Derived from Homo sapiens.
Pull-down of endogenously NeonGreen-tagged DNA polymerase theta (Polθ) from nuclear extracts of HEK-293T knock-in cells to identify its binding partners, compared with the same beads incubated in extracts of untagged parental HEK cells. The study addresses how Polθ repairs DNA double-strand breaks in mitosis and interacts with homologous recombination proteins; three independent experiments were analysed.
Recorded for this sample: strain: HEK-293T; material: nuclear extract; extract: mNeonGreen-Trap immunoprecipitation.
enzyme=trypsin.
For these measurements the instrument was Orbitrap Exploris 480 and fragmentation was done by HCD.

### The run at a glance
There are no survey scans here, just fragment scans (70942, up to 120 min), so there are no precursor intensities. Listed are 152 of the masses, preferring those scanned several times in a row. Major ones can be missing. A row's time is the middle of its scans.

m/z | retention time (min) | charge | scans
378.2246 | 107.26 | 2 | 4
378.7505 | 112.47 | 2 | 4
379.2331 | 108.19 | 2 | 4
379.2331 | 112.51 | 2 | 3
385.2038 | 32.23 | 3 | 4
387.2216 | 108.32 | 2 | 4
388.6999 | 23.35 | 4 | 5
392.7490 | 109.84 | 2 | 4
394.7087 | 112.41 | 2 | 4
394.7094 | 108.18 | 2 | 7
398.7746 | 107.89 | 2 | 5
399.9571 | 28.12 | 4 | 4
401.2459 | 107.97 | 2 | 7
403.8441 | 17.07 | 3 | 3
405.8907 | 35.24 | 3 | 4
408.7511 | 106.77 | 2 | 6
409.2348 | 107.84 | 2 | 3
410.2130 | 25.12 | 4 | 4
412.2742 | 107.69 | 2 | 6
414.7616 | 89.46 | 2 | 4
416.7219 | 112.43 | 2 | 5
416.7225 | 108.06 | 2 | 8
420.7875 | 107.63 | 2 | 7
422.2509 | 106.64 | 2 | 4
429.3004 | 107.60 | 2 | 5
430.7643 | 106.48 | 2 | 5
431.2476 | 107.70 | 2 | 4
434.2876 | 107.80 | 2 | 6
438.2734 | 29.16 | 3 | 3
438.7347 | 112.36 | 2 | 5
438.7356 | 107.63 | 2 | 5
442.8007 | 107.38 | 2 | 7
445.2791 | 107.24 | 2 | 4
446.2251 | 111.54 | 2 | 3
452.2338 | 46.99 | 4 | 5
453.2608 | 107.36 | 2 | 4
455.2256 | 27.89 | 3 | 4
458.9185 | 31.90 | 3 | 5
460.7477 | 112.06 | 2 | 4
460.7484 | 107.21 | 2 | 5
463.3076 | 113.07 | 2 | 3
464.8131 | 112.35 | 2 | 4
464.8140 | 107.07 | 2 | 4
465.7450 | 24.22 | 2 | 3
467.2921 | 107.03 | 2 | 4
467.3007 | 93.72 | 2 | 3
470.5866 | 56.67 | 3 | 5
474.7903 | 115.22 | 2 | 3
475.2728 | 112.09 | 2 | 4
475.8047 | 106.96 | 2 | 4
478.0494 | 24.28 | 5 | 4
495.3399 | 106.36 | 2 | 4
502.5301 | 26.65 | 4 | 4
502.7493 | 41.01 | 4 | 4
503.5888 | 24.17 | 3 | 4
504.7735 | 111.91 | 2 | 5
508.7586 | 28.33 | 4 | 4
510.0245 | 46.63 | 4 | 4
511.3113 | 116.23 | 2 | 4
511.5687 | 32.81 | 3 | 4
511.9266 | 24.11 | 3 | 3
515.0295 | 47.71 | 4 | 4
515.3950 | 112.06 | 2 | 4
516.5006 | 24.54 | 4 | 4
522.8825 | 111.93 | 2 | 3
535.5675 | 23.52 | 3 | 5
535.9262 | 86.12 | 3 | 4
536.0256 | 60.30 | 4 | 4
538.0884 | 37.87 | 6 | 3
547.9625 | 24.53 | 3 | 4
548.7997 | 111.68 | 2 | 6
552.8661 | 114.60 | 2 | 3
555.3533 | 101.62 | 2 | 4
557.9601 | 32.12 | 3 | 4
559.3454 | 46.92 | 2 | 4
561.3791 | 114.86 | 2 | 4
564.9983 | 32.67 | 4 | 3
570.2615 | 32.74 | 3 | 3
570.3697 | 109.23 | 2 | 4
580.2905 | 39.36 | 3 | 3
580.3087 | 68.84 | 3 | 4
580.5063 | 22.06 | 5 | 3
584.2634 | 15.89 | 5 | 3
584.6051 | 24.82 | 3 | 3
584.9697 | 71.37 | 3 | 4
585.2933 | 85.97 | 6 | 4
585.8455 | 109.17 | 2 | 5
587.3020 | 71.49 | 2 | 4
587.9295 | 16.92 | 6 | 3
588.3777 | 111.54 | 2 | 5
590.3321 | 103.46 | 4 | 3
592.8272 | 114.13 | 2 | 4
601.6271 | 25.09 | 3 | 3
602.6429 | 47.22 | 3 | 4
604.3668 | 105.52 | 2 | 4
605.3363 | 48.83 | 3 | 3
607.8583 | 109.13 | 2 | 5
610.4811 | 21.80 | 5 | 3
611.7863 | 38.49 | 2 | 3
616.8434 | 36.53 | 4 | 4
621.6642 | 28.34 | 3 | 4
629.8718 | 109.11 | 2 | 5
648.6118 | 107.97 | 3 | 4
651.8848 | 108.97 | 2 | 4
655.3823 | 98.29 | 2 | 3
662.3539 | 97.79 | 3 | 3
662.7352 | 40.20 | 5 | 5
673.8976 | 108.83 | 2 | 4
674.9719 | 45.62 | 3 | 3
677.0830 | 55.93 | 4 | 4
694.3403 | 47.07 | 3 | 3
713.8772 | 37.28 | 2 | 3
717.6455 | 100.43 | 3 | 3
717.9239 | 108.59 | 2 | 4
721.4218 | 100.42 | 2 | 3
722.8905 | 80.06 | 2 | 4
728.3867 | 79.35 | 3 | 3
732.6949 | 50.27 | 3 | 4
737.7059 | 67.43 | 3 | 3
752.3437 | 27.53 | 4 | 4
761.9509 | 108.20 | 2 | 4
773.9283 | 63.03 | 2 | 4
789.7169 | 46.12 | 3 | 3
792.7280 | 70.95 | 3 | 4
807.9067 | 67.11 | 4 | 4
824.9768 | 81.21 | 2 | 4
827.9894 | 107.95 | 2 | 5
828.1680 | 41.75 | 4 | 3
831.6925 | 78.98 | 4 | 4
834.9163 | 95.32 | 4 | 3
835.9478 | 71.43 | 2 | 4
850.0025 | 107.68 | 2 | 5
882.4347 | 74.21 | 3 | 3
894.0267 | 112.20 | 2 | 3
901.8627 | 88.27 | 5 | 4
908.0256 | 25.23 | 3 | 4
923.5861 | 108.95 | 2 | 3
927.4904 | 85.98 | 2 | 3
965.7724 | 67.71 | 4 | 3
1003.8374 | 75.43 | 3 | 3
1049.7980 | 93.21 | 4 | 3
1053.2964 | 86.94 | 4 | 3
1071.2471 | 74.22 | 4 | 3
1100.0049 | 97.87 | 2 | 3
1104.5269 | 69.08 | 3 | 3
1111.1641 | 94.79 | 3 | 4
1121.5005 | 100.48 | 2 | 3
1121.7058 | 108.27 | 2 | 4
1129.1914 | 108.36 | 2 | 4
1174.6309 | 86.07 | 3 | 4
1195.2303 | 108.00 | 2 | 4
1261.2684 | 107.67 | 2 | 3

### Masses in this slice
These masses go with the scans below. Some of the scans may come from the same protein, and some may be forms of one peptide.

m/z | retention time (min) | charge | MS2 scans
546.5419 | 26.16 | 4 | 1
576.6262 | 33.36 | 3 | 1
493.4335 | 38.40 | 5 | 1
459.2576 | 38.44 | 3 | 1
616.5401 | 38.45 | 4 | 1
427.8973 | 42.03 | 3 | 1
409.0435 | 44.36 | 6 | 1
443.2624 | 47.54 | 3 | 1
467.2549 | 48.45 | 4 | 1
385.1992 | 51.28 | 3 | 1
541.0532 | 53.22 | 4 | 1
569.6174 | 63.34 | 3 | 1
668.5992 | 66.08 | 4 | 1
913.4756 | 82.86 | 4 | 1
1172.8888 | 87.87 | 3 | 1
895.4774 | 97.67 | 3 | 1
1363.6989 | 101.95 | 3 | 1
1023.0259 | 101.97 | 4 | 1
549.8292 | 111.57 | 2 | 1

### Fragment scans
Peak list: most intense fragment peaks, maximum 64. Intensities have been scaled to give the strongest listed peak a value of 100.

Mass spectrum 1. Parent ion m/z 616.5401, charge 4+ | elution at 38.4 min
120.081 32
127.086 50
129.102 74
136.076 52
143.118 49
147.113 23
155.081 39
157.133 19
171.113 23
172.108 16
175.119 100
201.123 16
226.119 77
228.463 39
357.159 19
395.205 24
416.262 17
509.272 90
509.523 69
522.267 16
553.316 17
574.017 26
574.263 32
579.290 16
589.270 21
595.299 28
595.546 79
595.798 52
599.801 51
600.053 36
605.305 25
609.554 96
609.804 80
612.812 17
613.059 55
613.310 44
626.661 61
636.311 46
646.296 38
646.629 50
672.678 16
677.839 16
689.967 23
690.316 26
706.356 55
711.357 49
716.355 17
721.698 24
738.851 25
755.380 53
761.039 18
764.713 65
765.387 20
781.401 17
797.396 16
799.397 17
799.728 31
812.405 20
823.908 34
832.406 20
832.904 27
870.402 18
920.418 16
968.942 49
Leading candidate: AVPQMPTGMEKEEESEHHLQR
Chance of being right: 90%
Source protein: Enhancer of polycomb homolog 2 (EPC2, Q52LR7) (or a close relative)
Peak identities:
143.12  a2
171.11  b2
175.12  y1
416.26  y3
553.32  y4
574.02  y19++++
574.26  y9-NH3++
646.30  y16+++
646.63  y16+++ M+1
920.42  y15++
968.94  y16++

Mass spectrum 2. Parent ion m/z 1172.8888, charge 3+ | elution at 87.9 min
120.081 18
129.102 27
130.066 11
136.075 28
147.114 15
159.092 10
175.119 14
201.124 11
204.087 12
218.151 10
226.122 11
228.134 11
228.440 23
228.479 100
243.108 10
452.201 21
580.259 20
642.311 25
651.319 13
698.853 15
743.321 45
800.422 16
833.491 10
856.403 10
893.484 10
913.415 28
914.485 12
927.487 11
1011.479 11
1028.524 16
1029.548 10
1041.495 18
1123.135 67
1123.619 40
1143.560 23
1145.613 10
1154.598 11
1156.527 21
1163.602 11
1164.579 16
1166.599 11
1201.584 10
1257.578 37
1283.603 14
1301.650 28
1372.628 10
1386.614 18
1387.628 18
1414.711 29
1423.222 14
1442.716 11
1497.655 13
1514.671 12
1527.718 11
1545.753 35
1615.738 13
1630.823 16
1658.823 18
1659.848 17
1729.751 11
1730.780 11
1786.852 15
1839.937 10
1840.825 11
Leading candidate: TDSRLNLLDDGTLMIQNTQETDQGIYQCMAK selected as M+1
Chance of being right: 99%
Source protein: Peroxidasin homolog (PXDN, Q92626)
Peak identities:
129.10  y1-H2O
136.08  Imm-Y
147.11  y1
201.12  y2-NH3
218.15  y2
228.13  int. LN
243.11  int. QN
452.20  y4
580.26  y5
642.31  b12-H2O++
651.32  b12++
698.85  b13-H2O++
743.32  y6
800.42  b7
856.40  y7
913.42  y8
1028.52  b9
1041.50  y9
1143.56  b10
1156.53  y10
1257.58  y11
1283.60  b12-H2O
1301.65  b12
1386.61  y12
1387.63  y12 M+1
1414.71  b13
1497.66  y13-NH3
1514.67  y13
1527.72  b14-H2O
1545.75  b14
1615.74  y14
1658.82  b15
1729.75  y15

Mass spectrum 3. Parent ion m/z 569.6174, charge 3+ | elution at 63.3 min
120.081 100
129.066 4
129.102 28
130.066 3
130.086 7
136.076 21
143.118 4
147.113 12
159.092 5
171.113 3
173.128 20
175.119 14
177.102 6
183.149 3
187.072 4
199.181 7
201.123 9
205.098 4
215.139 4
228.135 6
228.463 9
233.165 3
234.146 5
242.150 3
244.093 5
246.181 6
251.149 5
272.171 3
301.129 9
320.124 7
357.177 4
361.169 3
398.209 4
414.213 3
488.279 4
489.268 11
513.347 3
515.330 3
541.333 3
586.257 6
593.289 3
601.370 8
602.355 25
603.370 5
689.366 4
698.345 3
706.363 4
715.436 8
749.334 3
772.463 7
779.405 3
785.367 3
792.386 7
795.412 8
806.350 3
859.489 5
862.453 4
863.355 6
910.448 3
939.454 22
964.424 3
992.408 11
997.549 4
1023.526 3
Leading candidate: YHLGDYGGEILNEVK
Chance of being right: 99%
Source protein: Enhancer of polycomb homolog 2 (EPC2, Q52LR7)
Peak identities:
129.10  y1-H2O
130.09  y1-NH3
136.08  Imm-Y
147.11  y1
244.09  int. GGE
246.18  y2
301.13  b2
357.18  int. LNE
414.21  b3
489.27  y4
586.26  b5
602.36  y5
715.44  y6
749.33  b6
806.35  b7
863.36  b8
992.41  b9

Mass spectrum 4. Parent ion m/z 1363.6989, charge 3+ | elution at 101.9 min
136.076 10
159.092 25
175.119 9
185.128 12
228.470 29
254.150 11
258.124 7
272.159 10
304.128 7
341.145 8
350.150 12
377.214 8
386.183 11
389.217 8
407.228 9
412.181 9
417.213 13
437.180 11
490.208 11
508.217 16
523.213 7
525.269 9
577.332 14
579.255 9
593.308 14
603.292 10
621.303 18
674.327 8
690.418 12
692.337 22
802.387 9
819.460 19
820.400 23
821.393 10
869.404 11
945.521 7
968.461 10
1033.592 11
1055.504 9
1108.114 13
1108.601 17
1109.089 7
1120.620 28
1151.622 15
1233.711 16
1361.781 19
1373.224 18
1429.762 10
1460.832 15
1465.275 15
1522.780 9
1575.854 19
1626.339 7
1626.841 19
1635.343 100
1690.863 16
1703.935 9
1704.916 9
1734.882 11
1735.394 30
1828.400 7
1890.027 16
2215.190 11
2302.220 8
Leading candidate: LASYWAQPQDALSQEVSPEVWKDVQLSTIELSITTR
Chance of being right: 99%
Source protein: Acylglycerol kinase, mitochondrial (AGK, Q53H12)
Peak identities:
136.08  Imm-Y
159.09  Imm-W
175.12  y1
185.13  b2
254.15  b3-H2O
258.12  int. WA
272.16  b3
341.15  int. PQD
350.15  int. YW
377.21  y3
386.18  int. WAQ
412.18  int. PQDA
417.21  b4-H2O
437.18  int. SYW
508.22  int. ASYW
525.27  int. PQDAL
577.33  y5
593.31  a5
603.29  b5-H2O
621.30  b5
674.33  b6-H2O
690.42  y6
692.34  b6
802.39  b7-H2O
819.46  y7
820.40  b7
945.52  y16++
1033.59  y9
1108.11  y19++
1120.62  y10
1151.62  y20++
1233.71  y11
1361.78  y12
1373.22  y24++
1429.76  y25++
1460.83  y13
1465.28  y26++
1522.78  y27++
1575.85  y14
1626.34  y29-H2O++
1626.84  b29-H2O++
1635.34  y29++
1690.86  y30-NH3++
1703.94  y15
1734.88  y31++
1735.39  y31++ M+1
1890.03  y16
2215.19  y19
2302.22  y20

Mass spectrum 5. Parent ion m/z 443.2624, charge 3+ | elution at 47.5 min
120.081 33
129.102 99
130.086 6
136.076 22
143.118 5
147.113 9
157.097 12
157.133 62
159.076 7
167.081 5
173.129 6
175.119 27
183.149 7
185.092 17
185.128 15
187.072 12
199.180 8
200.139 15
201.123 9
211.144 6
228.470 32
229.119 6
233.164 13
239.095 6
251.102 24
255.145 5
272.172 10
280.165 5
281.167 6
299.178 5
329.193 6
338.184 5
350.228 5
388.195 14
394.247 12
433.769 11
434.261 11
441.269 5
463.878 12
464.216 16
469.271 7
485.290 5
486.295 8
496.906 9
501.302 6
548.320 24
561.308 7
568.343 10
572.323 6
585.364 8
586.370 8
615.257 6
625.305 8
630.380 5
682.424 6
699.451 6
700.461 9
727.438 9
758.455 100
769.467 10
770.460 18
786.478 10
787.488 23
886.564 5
Leading candidate: ALDAAKPLPIYR
Chance of being right: 99%
Source protein: Enhancer of polycomb homolog 2 (EPC2, Q52LR7)
Peak identities:
136.08  Imm-Y
157.13  a2
175.12  y1
185.13  b2
338.18  y2
548.32  y4
572.32  y10++
758.46  y6

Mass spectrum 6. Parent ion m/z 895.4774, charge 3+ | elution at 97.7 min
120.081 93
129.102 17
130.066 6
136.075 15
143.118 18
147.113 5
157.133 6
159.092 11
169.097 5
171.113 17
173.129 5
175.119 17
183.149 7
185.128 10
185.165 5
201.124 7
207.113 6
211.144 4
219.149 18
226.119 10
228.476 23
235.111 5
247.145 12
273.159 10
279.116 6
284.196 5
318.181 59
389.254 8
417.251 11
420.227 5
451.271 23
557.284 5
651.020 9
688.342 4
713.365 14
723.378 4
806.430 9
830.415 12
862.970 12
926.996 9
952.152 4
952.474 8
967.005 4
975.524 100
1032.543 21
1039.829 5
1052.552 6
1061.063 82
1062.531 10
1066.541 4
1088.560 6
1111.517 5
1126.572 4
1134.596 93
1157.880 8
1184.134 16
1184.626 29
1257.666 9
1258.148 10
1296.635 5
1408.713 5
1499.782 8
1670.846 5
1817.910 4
Leading candidate: GIFVFGNPQLSVIALGSRDFDIYR
Chance of being right: 99%
Source protein: Sphingosine-1-phosphate lyase 1 (SGPL1, O95470)
Peak identities:
120.08  Imm-F
136.08  Imm-Y
143.12  a2
157.13  int. IA-CO
171.11  b2
173.13  int. LS-CO
175.12  y1
185.13  int. IA
201.12  int. LS
219.15  int. FV-CO
226.12  int. PQ
247.15  int. FV
284.20  int. VIA
318.18  b3
389.25  a4
417.25  b4
451.27  y3
713.37  y5
806.43  y14++
862.97  y15++
927.00  y16++
967.01  y17-NH3++
975.52  y17++
1032.54  y18++
1052.55  y19-NH3++
1061.06  y19++
1111.52  y9-NH3
1134.60  y20++
1184.13  y21++
1184.63  y21++ M+1
1257.67  y22++
1408.71  y12-NH3

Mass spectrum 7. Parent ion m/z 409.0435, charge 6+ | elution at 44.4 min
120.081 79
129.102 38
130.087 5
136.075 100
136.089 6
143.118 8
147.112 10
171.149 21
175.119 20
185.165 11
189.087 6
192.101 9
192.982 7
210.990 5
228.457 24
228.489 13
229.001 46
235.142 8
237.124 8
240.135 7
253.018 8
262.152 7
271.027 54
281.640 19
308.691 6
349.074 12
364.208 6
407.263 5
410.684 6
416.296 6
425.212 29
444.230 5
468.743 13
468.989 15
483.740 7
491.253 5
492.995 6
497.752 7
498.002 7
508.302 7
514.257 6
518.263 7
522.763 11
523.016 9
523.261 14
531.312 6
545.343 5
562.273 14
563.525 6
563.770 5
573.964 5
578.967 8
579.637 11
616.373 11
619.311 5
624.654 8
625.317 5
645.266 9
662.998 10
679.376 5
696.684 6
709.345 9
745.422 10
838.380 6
Leading candidate: VVYTDHQRLELEKEFHYSR
Chance of being right: 99%
Source protein: Homeobox protein CDX-2 (CDX2, Q99626) (or a close relative)
Peak identities:
120.08  Imm-F
136.08  Imm-Y
171.15  a2
175.12  y1
262.15  y2
281.64  y4++
410.68  y6-H2O++
425.21  y3
483.74  y7++
491.25  b8-H2O++
562.27  y4
578.97  y13+++
624.65  y14+++
663.00  y15+++
696.68  y16+++
709.35  y5
838.38  y6

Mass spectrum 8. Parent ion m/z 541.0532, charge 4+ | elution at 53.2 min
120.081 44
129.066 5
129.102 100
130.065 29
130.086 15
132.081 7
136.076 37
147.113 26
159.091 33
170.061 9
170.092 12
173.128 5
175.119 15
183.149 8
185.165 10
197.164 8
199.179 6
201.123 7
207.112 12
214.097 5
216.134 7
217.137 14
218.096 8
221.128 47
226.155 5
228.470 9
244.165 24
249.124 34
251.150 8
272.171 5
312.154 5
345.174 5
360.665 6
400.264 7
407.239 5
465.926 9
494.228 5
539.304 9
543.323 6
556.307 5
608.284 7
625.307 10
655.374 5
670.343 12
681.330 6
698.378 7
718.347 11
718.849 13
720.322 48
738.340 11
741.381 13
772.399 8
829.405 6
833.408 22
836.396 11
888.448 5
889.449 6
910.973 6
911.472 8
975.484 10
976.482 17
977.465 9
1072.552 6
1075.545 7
Leading candidate: KIVGAEIQHITYQHWLPK
Chance of being right: 90%
Source protein: Peroxidasin homolog (PXDN, Q92626)
Peak identities:
129.10  y1-H2O
130.09  y1-NH3
136.08  Imm-Y
147.11  y1
159.09  Imm-W
226.16  b5-H2O++
244.17  y2
272.17  y4++
543.32  y4
910.97  y15++
911.47  y15++ M+1
1072.55  y8

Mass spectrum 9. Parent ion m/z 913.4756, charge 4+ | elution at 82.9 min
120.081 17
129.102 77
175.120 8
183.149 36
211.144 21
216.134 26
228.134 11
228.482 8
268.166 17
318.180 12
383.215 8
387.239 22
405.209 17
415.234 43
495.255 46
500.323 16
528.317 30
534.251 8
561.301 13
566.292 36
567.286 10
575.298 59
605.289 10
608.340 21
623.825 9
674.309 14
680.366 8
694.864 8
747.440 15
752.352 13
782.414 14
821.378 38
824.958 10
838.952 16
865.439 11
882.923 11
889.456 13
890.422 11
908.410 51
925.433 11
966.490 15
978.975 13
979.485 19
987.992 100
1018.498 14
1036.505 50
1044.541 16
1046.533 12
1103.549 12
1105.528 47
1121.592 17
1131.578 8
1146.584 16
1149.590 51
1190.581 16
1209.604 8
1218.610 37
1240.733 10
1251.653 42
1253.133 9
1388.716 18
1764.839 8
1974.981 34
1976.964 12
Leading candidate: RTDEATFSKIPIGFIPLGETSSLSHTLFAESGNK
Chance of being right: 99%
Source protein: Acylglycerol kinase, mitochondrial (AGK, Q53H12)
Peak identities:
120.08  Imm-F
129.10  y1-H2O
183.15  int. IP-CO
211.14  int. IP
216.13  int. SK
268.17  int. PIG
318.18  y3
405.21  y4
415.23  int. PIGF
528.32  int. PIGFI
534.25  y5
566.29  b10-H2O++
575.30  b10++
605.29  y6
623.83  b11++
674.31  b6
680.37  b12++
752.35  y7
782.41  b14++
821.38  b7
838.95  b15++
865.44  y8
882.92  y17++
908.41  b8
966.49  y9
979.49  y19-NH3++
987.99  y19++
1018.50  b9-H2O
1036.51  b9
1044.54  y20++
1103.55  y10
1121.59  a10
1131.58  b10-H2O
1146.58  y22++
1149.59  b10
1190.58  y11
1251.65  y24++
1764.84  y17
1974.98  y19

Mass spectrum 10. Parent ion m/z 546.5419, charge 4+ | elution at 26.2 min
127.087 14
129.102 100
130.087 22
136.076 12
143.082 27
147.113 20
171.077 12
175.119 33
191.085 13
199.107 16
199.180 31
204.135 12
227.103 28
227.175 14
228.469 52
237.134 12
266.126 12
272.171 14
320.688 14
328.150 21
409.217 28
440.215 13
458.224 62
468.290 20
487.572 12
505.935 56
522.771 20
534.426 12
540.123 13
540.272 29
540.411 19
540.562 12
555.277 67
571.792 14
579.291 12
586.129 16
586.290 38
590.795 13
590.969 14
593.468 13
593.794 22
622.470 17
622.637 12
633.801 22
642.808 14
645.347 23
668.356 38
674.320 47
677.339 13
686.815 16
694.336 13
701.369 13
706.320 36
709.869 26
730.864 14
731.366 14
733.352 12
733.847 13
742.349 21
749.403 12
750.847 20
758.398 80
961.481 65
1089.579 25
Leading candidate: KEAEPIPETVKPEEKETTK
Chance of being right: 90%
Source protein: Mediator of RNA polymerase II transcription subunit 6 (MED6, O75586)
Peak identities:
129.10  y1-H2O
130.09  y1-NH3
147.11  y1
328.15  int. PET
440.22  b4-H2O
458.22  b4
505.94  y13+++
555.28  b5
645.35  y11++
668.36  b6
709.87  y12++
758.40  y13++
961.48  y8
1089.58  y9

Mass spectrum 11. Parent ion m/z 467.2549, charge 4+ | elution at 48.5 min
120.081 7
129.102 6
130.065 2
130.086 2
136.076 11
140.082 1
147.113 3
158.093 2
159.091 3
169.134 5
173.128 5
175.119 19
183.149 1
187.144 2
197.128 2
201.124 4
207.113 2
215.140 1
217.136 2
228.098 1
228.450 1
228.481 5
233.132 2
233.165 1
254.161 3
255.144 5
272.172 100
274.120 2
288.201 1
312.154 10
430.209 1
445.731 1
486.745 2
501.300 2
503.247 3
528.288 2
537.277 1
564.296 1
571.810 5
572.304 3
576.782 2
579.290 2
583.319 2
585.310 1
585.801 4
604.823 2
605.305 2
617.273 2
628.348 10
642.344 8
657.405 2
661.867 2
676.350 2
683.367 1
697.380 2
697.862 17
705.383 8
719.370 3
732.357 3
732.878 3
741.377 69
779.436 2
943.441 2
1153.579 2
Leading candidate: ISWTRGDRTPLPVDPR
Chance of being right: 90%
Source protein: Peroxidasin homolog (PXDN, Q92626)
Peak identities:
158.09  y1-NH3
159.09  Imm-W
169.13  int. PV-CO
173.13  a2
175.12  y1
197.13  int. PV
201.12  b2
254.16  y2-H2O
255.14  y2-NH3
272.17  y2
274.12  int. SW
312.15  int. PVD
537.28  b9++
583.32  y5
585.80  b10++
642.34  b11++
683.37  b6-H2O
1153.58  b10-NH3

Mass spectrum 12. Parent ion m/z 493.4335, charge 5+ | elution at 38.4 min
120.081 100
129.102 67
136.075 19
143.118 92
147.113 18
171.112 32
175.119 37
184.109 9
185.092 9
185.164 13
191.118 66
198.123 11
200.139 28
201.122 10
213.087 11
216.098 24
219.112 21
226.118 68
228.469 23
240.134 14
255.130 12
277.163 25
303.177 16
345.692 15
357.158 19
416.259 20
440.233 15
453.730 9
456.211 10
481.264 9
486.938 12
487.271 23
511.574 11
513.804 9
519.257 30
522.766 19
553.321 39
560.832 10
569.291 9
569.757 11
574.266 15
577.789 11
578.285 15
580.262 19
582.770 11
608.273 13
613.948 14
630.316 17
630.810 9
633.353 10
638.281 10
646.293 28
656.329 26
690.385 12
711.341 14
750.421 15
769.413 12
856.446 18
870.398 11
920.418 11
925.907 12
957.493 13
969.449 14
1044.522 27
The same neutral mass as scan 1, at another charge and at about the same time. Recurring here: that scan's b2, y1, y3, y4, y15++ and y16+++.
Leading candidate: AVPQMPTGMEKEEESEHHLQR
Chance of being right: 99%
Source protein: Enhancer of polycomb homolog 2 (EPC2, Q52LR7) (or a close relative)
Peak identities:
143.12  a2
171.11  b2
175.12  y1
277.16  y4++
303.18  y2
345.69  y5++
357.16  int. PQM
416.26  y3
453.73  y7++
553.32  y4
580.26  y14+++
582.77  y9++
613.95  y15+++
646.29  y16+++
690.39  y5
711.34  y11++
920.42  y15++

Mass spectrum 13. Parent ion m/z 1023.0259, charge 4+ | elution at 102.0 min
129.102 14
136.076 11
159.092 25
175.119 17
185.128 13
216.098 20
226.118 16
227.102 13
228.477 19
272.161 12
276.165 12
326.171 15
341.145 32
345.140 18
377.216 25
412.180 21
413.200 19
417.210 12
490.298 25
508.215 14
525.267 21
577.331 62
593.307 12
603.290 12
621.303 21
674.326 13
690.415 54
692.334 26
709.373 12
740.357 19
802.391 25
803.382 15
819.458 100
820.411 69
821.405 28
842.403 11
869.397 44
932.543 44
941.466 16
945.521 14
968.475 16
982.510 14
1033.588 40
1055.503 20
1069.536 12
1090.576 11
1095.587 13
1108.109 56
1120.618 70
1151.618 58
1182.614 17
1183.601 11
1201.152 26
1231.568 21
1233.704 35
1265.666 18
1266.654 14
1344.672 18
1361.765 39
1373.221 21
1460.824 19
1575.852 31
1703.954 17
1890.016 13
Same neutral mass as scan 4, at another charge and at about the same time. Recurring here: scan 4's y13, y14, y15, y16, y16++, y19++, y20++ and y24++.
Leading candidate: LASYWAQPQDALSQEVSPEVWKDVQLSTIELSITTR
Chance of being right: 99%
Source protein: Acylglycerol kinase, mitochondrial (AGK, Q53H12)
Peak identities:
136.08  Imm-Y
159.09  Imm-W
175.12  y1
185.13  b2
216.10  int. SQ
226.12  int. QP
227.10  int. PE
272.16  b3
276.17  y2
326.17  int. PEV
341.15  int. PQD
345.14  int. SQE
377.22  y3
412.18  int. PQDA
413.20  int. EVSP
417.21  b4-H2O
490.30  y4
508.22  int. ASYW
525.27  int. PQDAL
577.33  y5
593.31  a5
603.29  b5-H2O
621.30  b5
674.33  b6-H2O
690.42  y6
692.33  b6
802.39  b7-H2O
803.38  b7-NH3
819.46  y7
932.54  y8
945.52  y16++
1033.59  y9
1090.58  y29+++
1108.11  y19++
1120.62  y10
1151.62  y20++
1201.15  y21++
1231.57  b11
1233.70  y11
1265.67  y22++
1344.67  b12
1361.77  y12
1373.22  y24++
1460.82  y13
1575.85  y14
1703.95  y15
1890.02  y16

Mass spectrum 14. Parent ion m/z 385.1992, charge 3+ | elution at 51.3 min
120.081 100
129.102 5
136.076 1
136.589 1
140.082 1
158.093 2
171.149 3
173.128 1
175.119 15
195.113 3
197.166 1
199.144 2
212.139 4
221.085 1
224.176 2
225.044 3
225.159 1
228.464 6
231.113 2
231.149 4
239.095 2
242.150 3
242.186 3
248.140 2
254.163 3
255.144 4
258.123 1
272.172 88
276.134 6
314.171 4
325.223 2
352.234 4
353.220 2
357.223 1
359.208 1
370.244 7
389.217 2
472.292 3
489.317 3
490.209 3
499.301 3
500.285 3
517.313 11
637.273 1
Leading candidate: KLQFFCDPR
Chance of being right: 99%
Source protein: Acylglycerol kinase, mitochondrial (AGK, Q53H12)
Peak identities:
120.08  Imm-F
136.59  y2++
158.09  y1-NH3
175.12  y1
224.18  b2-H2O
225.16  b2-NH3
242.15  int. LQ
242.19  b2
248.14  int. QF-CO
254.16  y2-H2O
255.14  y2-NH3
272.17  y2
276.13  int. QF
352.23  b3-H2O
353.22  b3-NH3
370.24  b3
389.22  int. LQF
489.32  a4
490.21  y4
499.30  b4-H2O
500.29  b4-NH3
517.31  b4
637.27  y5

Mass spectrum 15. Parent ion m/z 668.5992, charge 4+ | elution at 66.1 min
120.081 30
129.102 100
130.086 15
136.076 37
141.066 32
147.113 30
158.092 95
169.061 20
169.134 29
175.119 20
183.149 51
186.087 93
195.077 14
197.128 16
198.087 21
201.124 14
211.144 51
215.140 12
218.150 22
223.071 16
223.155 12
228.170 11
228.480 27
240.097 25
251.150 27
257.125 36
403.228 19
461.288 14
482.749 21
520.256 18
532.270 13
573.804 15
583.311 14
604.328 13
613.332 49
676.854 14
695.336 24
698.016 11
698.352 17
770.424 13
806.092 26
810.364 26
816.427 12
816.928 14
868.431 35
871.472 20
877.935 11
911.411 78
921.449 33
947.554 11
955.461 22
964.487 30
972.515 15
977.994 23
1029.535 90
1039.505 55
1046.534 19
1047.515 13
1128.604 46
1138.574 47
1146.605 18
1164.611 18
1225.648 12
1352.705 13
Leading candidate: NAAPILHLSGMDVTIVKTDYEGQAK
Chance of being right: 99%
Source protein: Acylglycerol kinase, mitochondrial (AGK, Q53H12)
Peak identities:
129.10  y1-H2O
130.09  y1-NH3
136.08  Imm-Y
147.11  y1
158.09  a2
169.06  b2-NH3
183.15  int. PI-CO
186.09  b2
197.13  int. TI-H2O
201.12  y2-NH3
211.14  int. PI
215.14  int. TI
218.15  y2
223.16  int. LH-CO
228.17  int. VK
240.10  b3-NH3
251.15  int. LH
257.13  b3
403.23  y4
461.29  int. PILH
520.26  y9++
532.27  y5
676.85  y12++
695.34  y6
698.02  y19+++
698.35  y19+++ M+1
810.36  y7
877.94  y16++
911.41  y8
921.45  y17++
977.99  y18++
1039.51  y9
1138.57  y10
1352.71  y12

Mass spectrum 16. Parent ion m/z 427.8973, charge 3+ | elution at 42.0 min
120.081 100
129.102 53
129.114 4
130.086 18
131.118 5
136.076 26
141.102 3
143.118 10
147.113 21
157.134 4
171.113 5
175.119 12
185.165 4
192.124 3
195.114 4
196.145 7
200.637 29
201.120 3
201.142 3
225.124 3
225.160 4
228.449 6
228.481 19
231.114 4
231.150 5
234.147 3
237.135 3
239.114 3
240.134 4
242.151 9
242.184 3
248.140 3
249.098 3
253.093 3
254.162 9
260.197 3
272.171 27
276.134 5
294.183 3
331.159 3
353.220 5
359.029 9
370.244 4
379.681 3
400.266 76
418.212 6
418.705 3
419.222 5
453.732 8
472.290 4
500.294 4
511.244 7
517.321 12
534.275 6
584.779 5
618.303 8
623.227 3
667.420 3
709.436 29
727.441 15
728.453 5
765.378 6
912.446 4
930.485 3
Relative to scan 14, this peptide measures about 128.09 Da heavier. Shared peaks include that scan's b2, b3 and b4. Moved by the same mass, divided by the ion's charge: that scan's y2 to 400.27 (y3 here), y2++ to 200.64 (y3++ here), y4 to 618.30 (y5 here), y5 to 765.38 (y6 here).
Leading candidate: KLQFFCDPRK
Chance of being right: 99%
Source protein: Acylglycerol kinase, mitochondrial (AGK, Q53H12)
Peak identities:
120.08  Imm-F
129.10  y1-H2O
129.11  Imm-R
130.09  y1-NH3
147.11  y1
192.12  y3-NH3++
200.64  y3++
225.16  b2-NH3
242.15  int. LQ
242.18  b2
248.14  int. QF-CO
254.16  int. PR
276.13  int. QF
353.22  b3-NH3
370.24  b3
400.27  y3
500.29  b4-NH3
517.32  b4
618.30  y5
765.38  y6
912.45  y7

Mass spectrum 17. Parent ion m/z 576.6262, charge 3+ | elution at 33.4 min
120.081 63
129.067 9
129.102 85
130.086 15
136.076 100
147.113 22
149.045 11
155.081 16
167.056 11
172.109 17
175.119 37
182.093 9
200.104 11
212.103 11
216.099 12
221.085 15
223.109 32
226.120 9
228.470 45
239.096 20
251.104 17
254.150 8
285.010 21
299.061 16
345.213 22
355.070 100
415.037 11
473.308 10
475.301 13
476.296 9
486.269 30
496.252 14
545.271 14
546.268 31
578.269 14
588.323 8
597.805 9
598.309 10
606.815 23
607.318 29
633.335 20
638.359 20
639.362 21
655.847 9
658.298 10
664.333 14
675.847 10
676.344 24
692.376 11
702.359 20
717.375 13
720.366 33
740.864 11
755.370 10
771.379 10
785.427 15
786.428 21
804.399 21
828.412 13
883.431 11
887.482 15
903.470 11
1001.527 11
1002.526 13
Leading candidate: RSLEFSYQEDKPTK
Chance of being right: 99%
Source protein: Peroxidasin homolog (PXDN, Q92626)
Peak identities:
120.08  Imm-F
129.10  y1-H2O
130.09  y1-NH3
136.08  Imm-Y
147.11  y1
345.21  y3
473.31  y4
486.27  b4
633.34  b5
692.38  a6
702.36  b6-H2O
717.38  y6
720.37  b6
828.41  y7-NH3
883.43  b7

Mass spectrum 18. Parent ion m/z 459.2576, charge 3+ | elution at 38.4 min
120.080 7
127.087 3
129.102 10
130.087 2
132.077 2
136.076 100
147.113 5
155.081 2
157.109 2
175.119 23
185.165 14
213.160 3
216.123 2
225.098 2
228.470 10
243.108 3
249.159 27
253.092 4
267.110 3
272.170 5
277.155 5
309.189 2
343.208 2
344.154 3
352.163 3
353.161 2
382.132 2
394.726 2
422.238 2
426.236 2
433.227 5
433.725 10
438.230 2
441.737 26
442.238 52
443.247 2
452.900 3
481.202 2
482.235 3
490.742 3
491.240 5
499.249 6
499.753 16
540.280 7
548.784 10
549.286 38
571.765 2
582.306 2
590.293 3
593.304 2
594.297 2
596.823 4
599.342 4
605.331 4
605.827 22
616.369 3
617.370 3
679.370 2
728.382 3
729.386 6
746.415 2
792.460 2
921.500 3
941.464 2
Leading candidate: LVNQEIEKFQK
Chance of being right: 90%
Source protein: KH domain-containing, RNA-binding, signal transduction-associated protein 3 (KHDRBS3, O75525)
Peak identities:
120.08  Imm-F
129.10  y1-H2O
130.09  y1-NH3
147.11  y1
185.17  a2
213.16  b2
309.19  b3-H2O
422.24  y3
438.23  b4-NH3
582.31  y9++
679.37  y5
792.46  y6
921.50  y7

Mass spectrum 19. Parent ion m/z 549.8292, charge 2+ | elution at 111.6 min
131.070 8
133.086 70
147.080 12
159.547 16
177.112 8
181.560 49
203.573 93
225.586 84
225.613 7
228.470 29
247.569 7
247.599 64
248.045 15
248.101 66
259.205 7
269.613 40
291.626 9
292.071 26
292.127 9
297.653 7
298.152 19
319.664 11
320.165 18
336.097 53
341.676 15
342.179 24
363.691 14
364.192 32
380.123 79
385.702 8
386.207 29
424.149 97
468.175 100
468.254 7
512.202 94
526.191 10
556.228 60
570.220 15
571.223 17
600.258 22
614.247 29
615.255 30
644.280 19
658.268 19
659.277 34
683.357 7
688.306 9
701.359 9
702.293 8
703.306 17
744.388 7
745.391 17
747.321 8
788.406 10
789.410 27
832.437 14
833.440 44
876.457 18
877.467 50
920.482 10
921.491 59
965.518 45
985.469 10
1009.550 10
Leading candidate: no confident match

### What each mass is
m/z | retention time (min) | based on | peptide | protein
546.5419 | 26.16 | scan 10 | KEAEPIPETVKPEEKETTK | MED6
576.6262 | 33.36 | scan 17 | RSLEFSYQEDKPTK | PXDN
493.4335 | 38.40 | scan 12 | AVPQMPTGMEKEEESEHHLQR | EPC2 (or a close relative)
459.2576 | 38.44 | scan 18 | LVNQEIEKFQK | KHDRBS3
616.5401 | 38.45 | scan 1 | AVPQMPTGMEKEEESEHHLQR | EPC2 (or a close relative)
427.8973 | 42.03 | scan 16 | KLQFFCDPRK | AGK
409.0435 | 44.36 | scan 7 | VVYTDHQRLELEKEFHYSR | CDX2 (or a close relative)
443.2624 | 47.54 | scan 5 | ALDAAKPLPIYR | EPC2
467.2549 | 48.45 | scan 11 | ISWTRGDRTPLPVDPR | PXDN
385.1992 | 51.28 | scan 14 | KLQFFCDPR | AGK
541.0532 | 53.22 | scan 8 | KIVGAEIQHITYQHWLPK | PXDN
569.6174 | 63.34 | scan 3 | YHLGDYGGEILNEVK | EPC2
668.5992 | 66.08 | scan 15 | NAAPILHLSGMDVTIVKTDYEGQAK | AGK
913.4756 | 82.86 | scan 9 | RTDEATFSKIPIGFIPLGETSSLSHTLFAESGNK | AGK
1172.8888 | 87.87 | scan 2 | TDSRLNLLDDGTLMIQNTQETDQGIYQCMAK selected as M+1 | PXDN
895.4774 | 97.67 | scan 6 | GIFVFGNPQLSVIALGSRDFDIYR | SGPL1
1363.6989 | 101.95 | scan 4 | LASYWAQPQDALSQEVSPEVWKDVQLSTIELSITTR | AGK
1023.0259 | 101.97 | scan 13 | LASYWAQPQDALSQEVSPEVWKDVQLSTIELSITTR | AGK
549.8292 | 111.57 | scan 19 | no label | -

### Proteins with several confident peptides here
- Scans 1, 3, 5 and 12: 3 peptides of Enhancer of polycomb homolog 2 (EPC2, Q52LR7). These scans cover residues 10-21, 37-57 and 273-287 of its 807 residues. 1 of the peptides could also come from a close relative.
- Scans 2, 8, 11 and 17: 4 peptides of Peroxidasin homolog (PXDN, Q92626). These scans cover residues 290-320, 373-388, 1020-1037 and 1336-1349 of its 1479 residues.
- Scans 4, 9, 13, 14, 15 and 16: 5 peptides of Acylglycerol kinase, mitochondrial (AGK, Q53H12). These scans cover residues 83-107, 138-171, 283-318 and 403-412 of its 422 residues.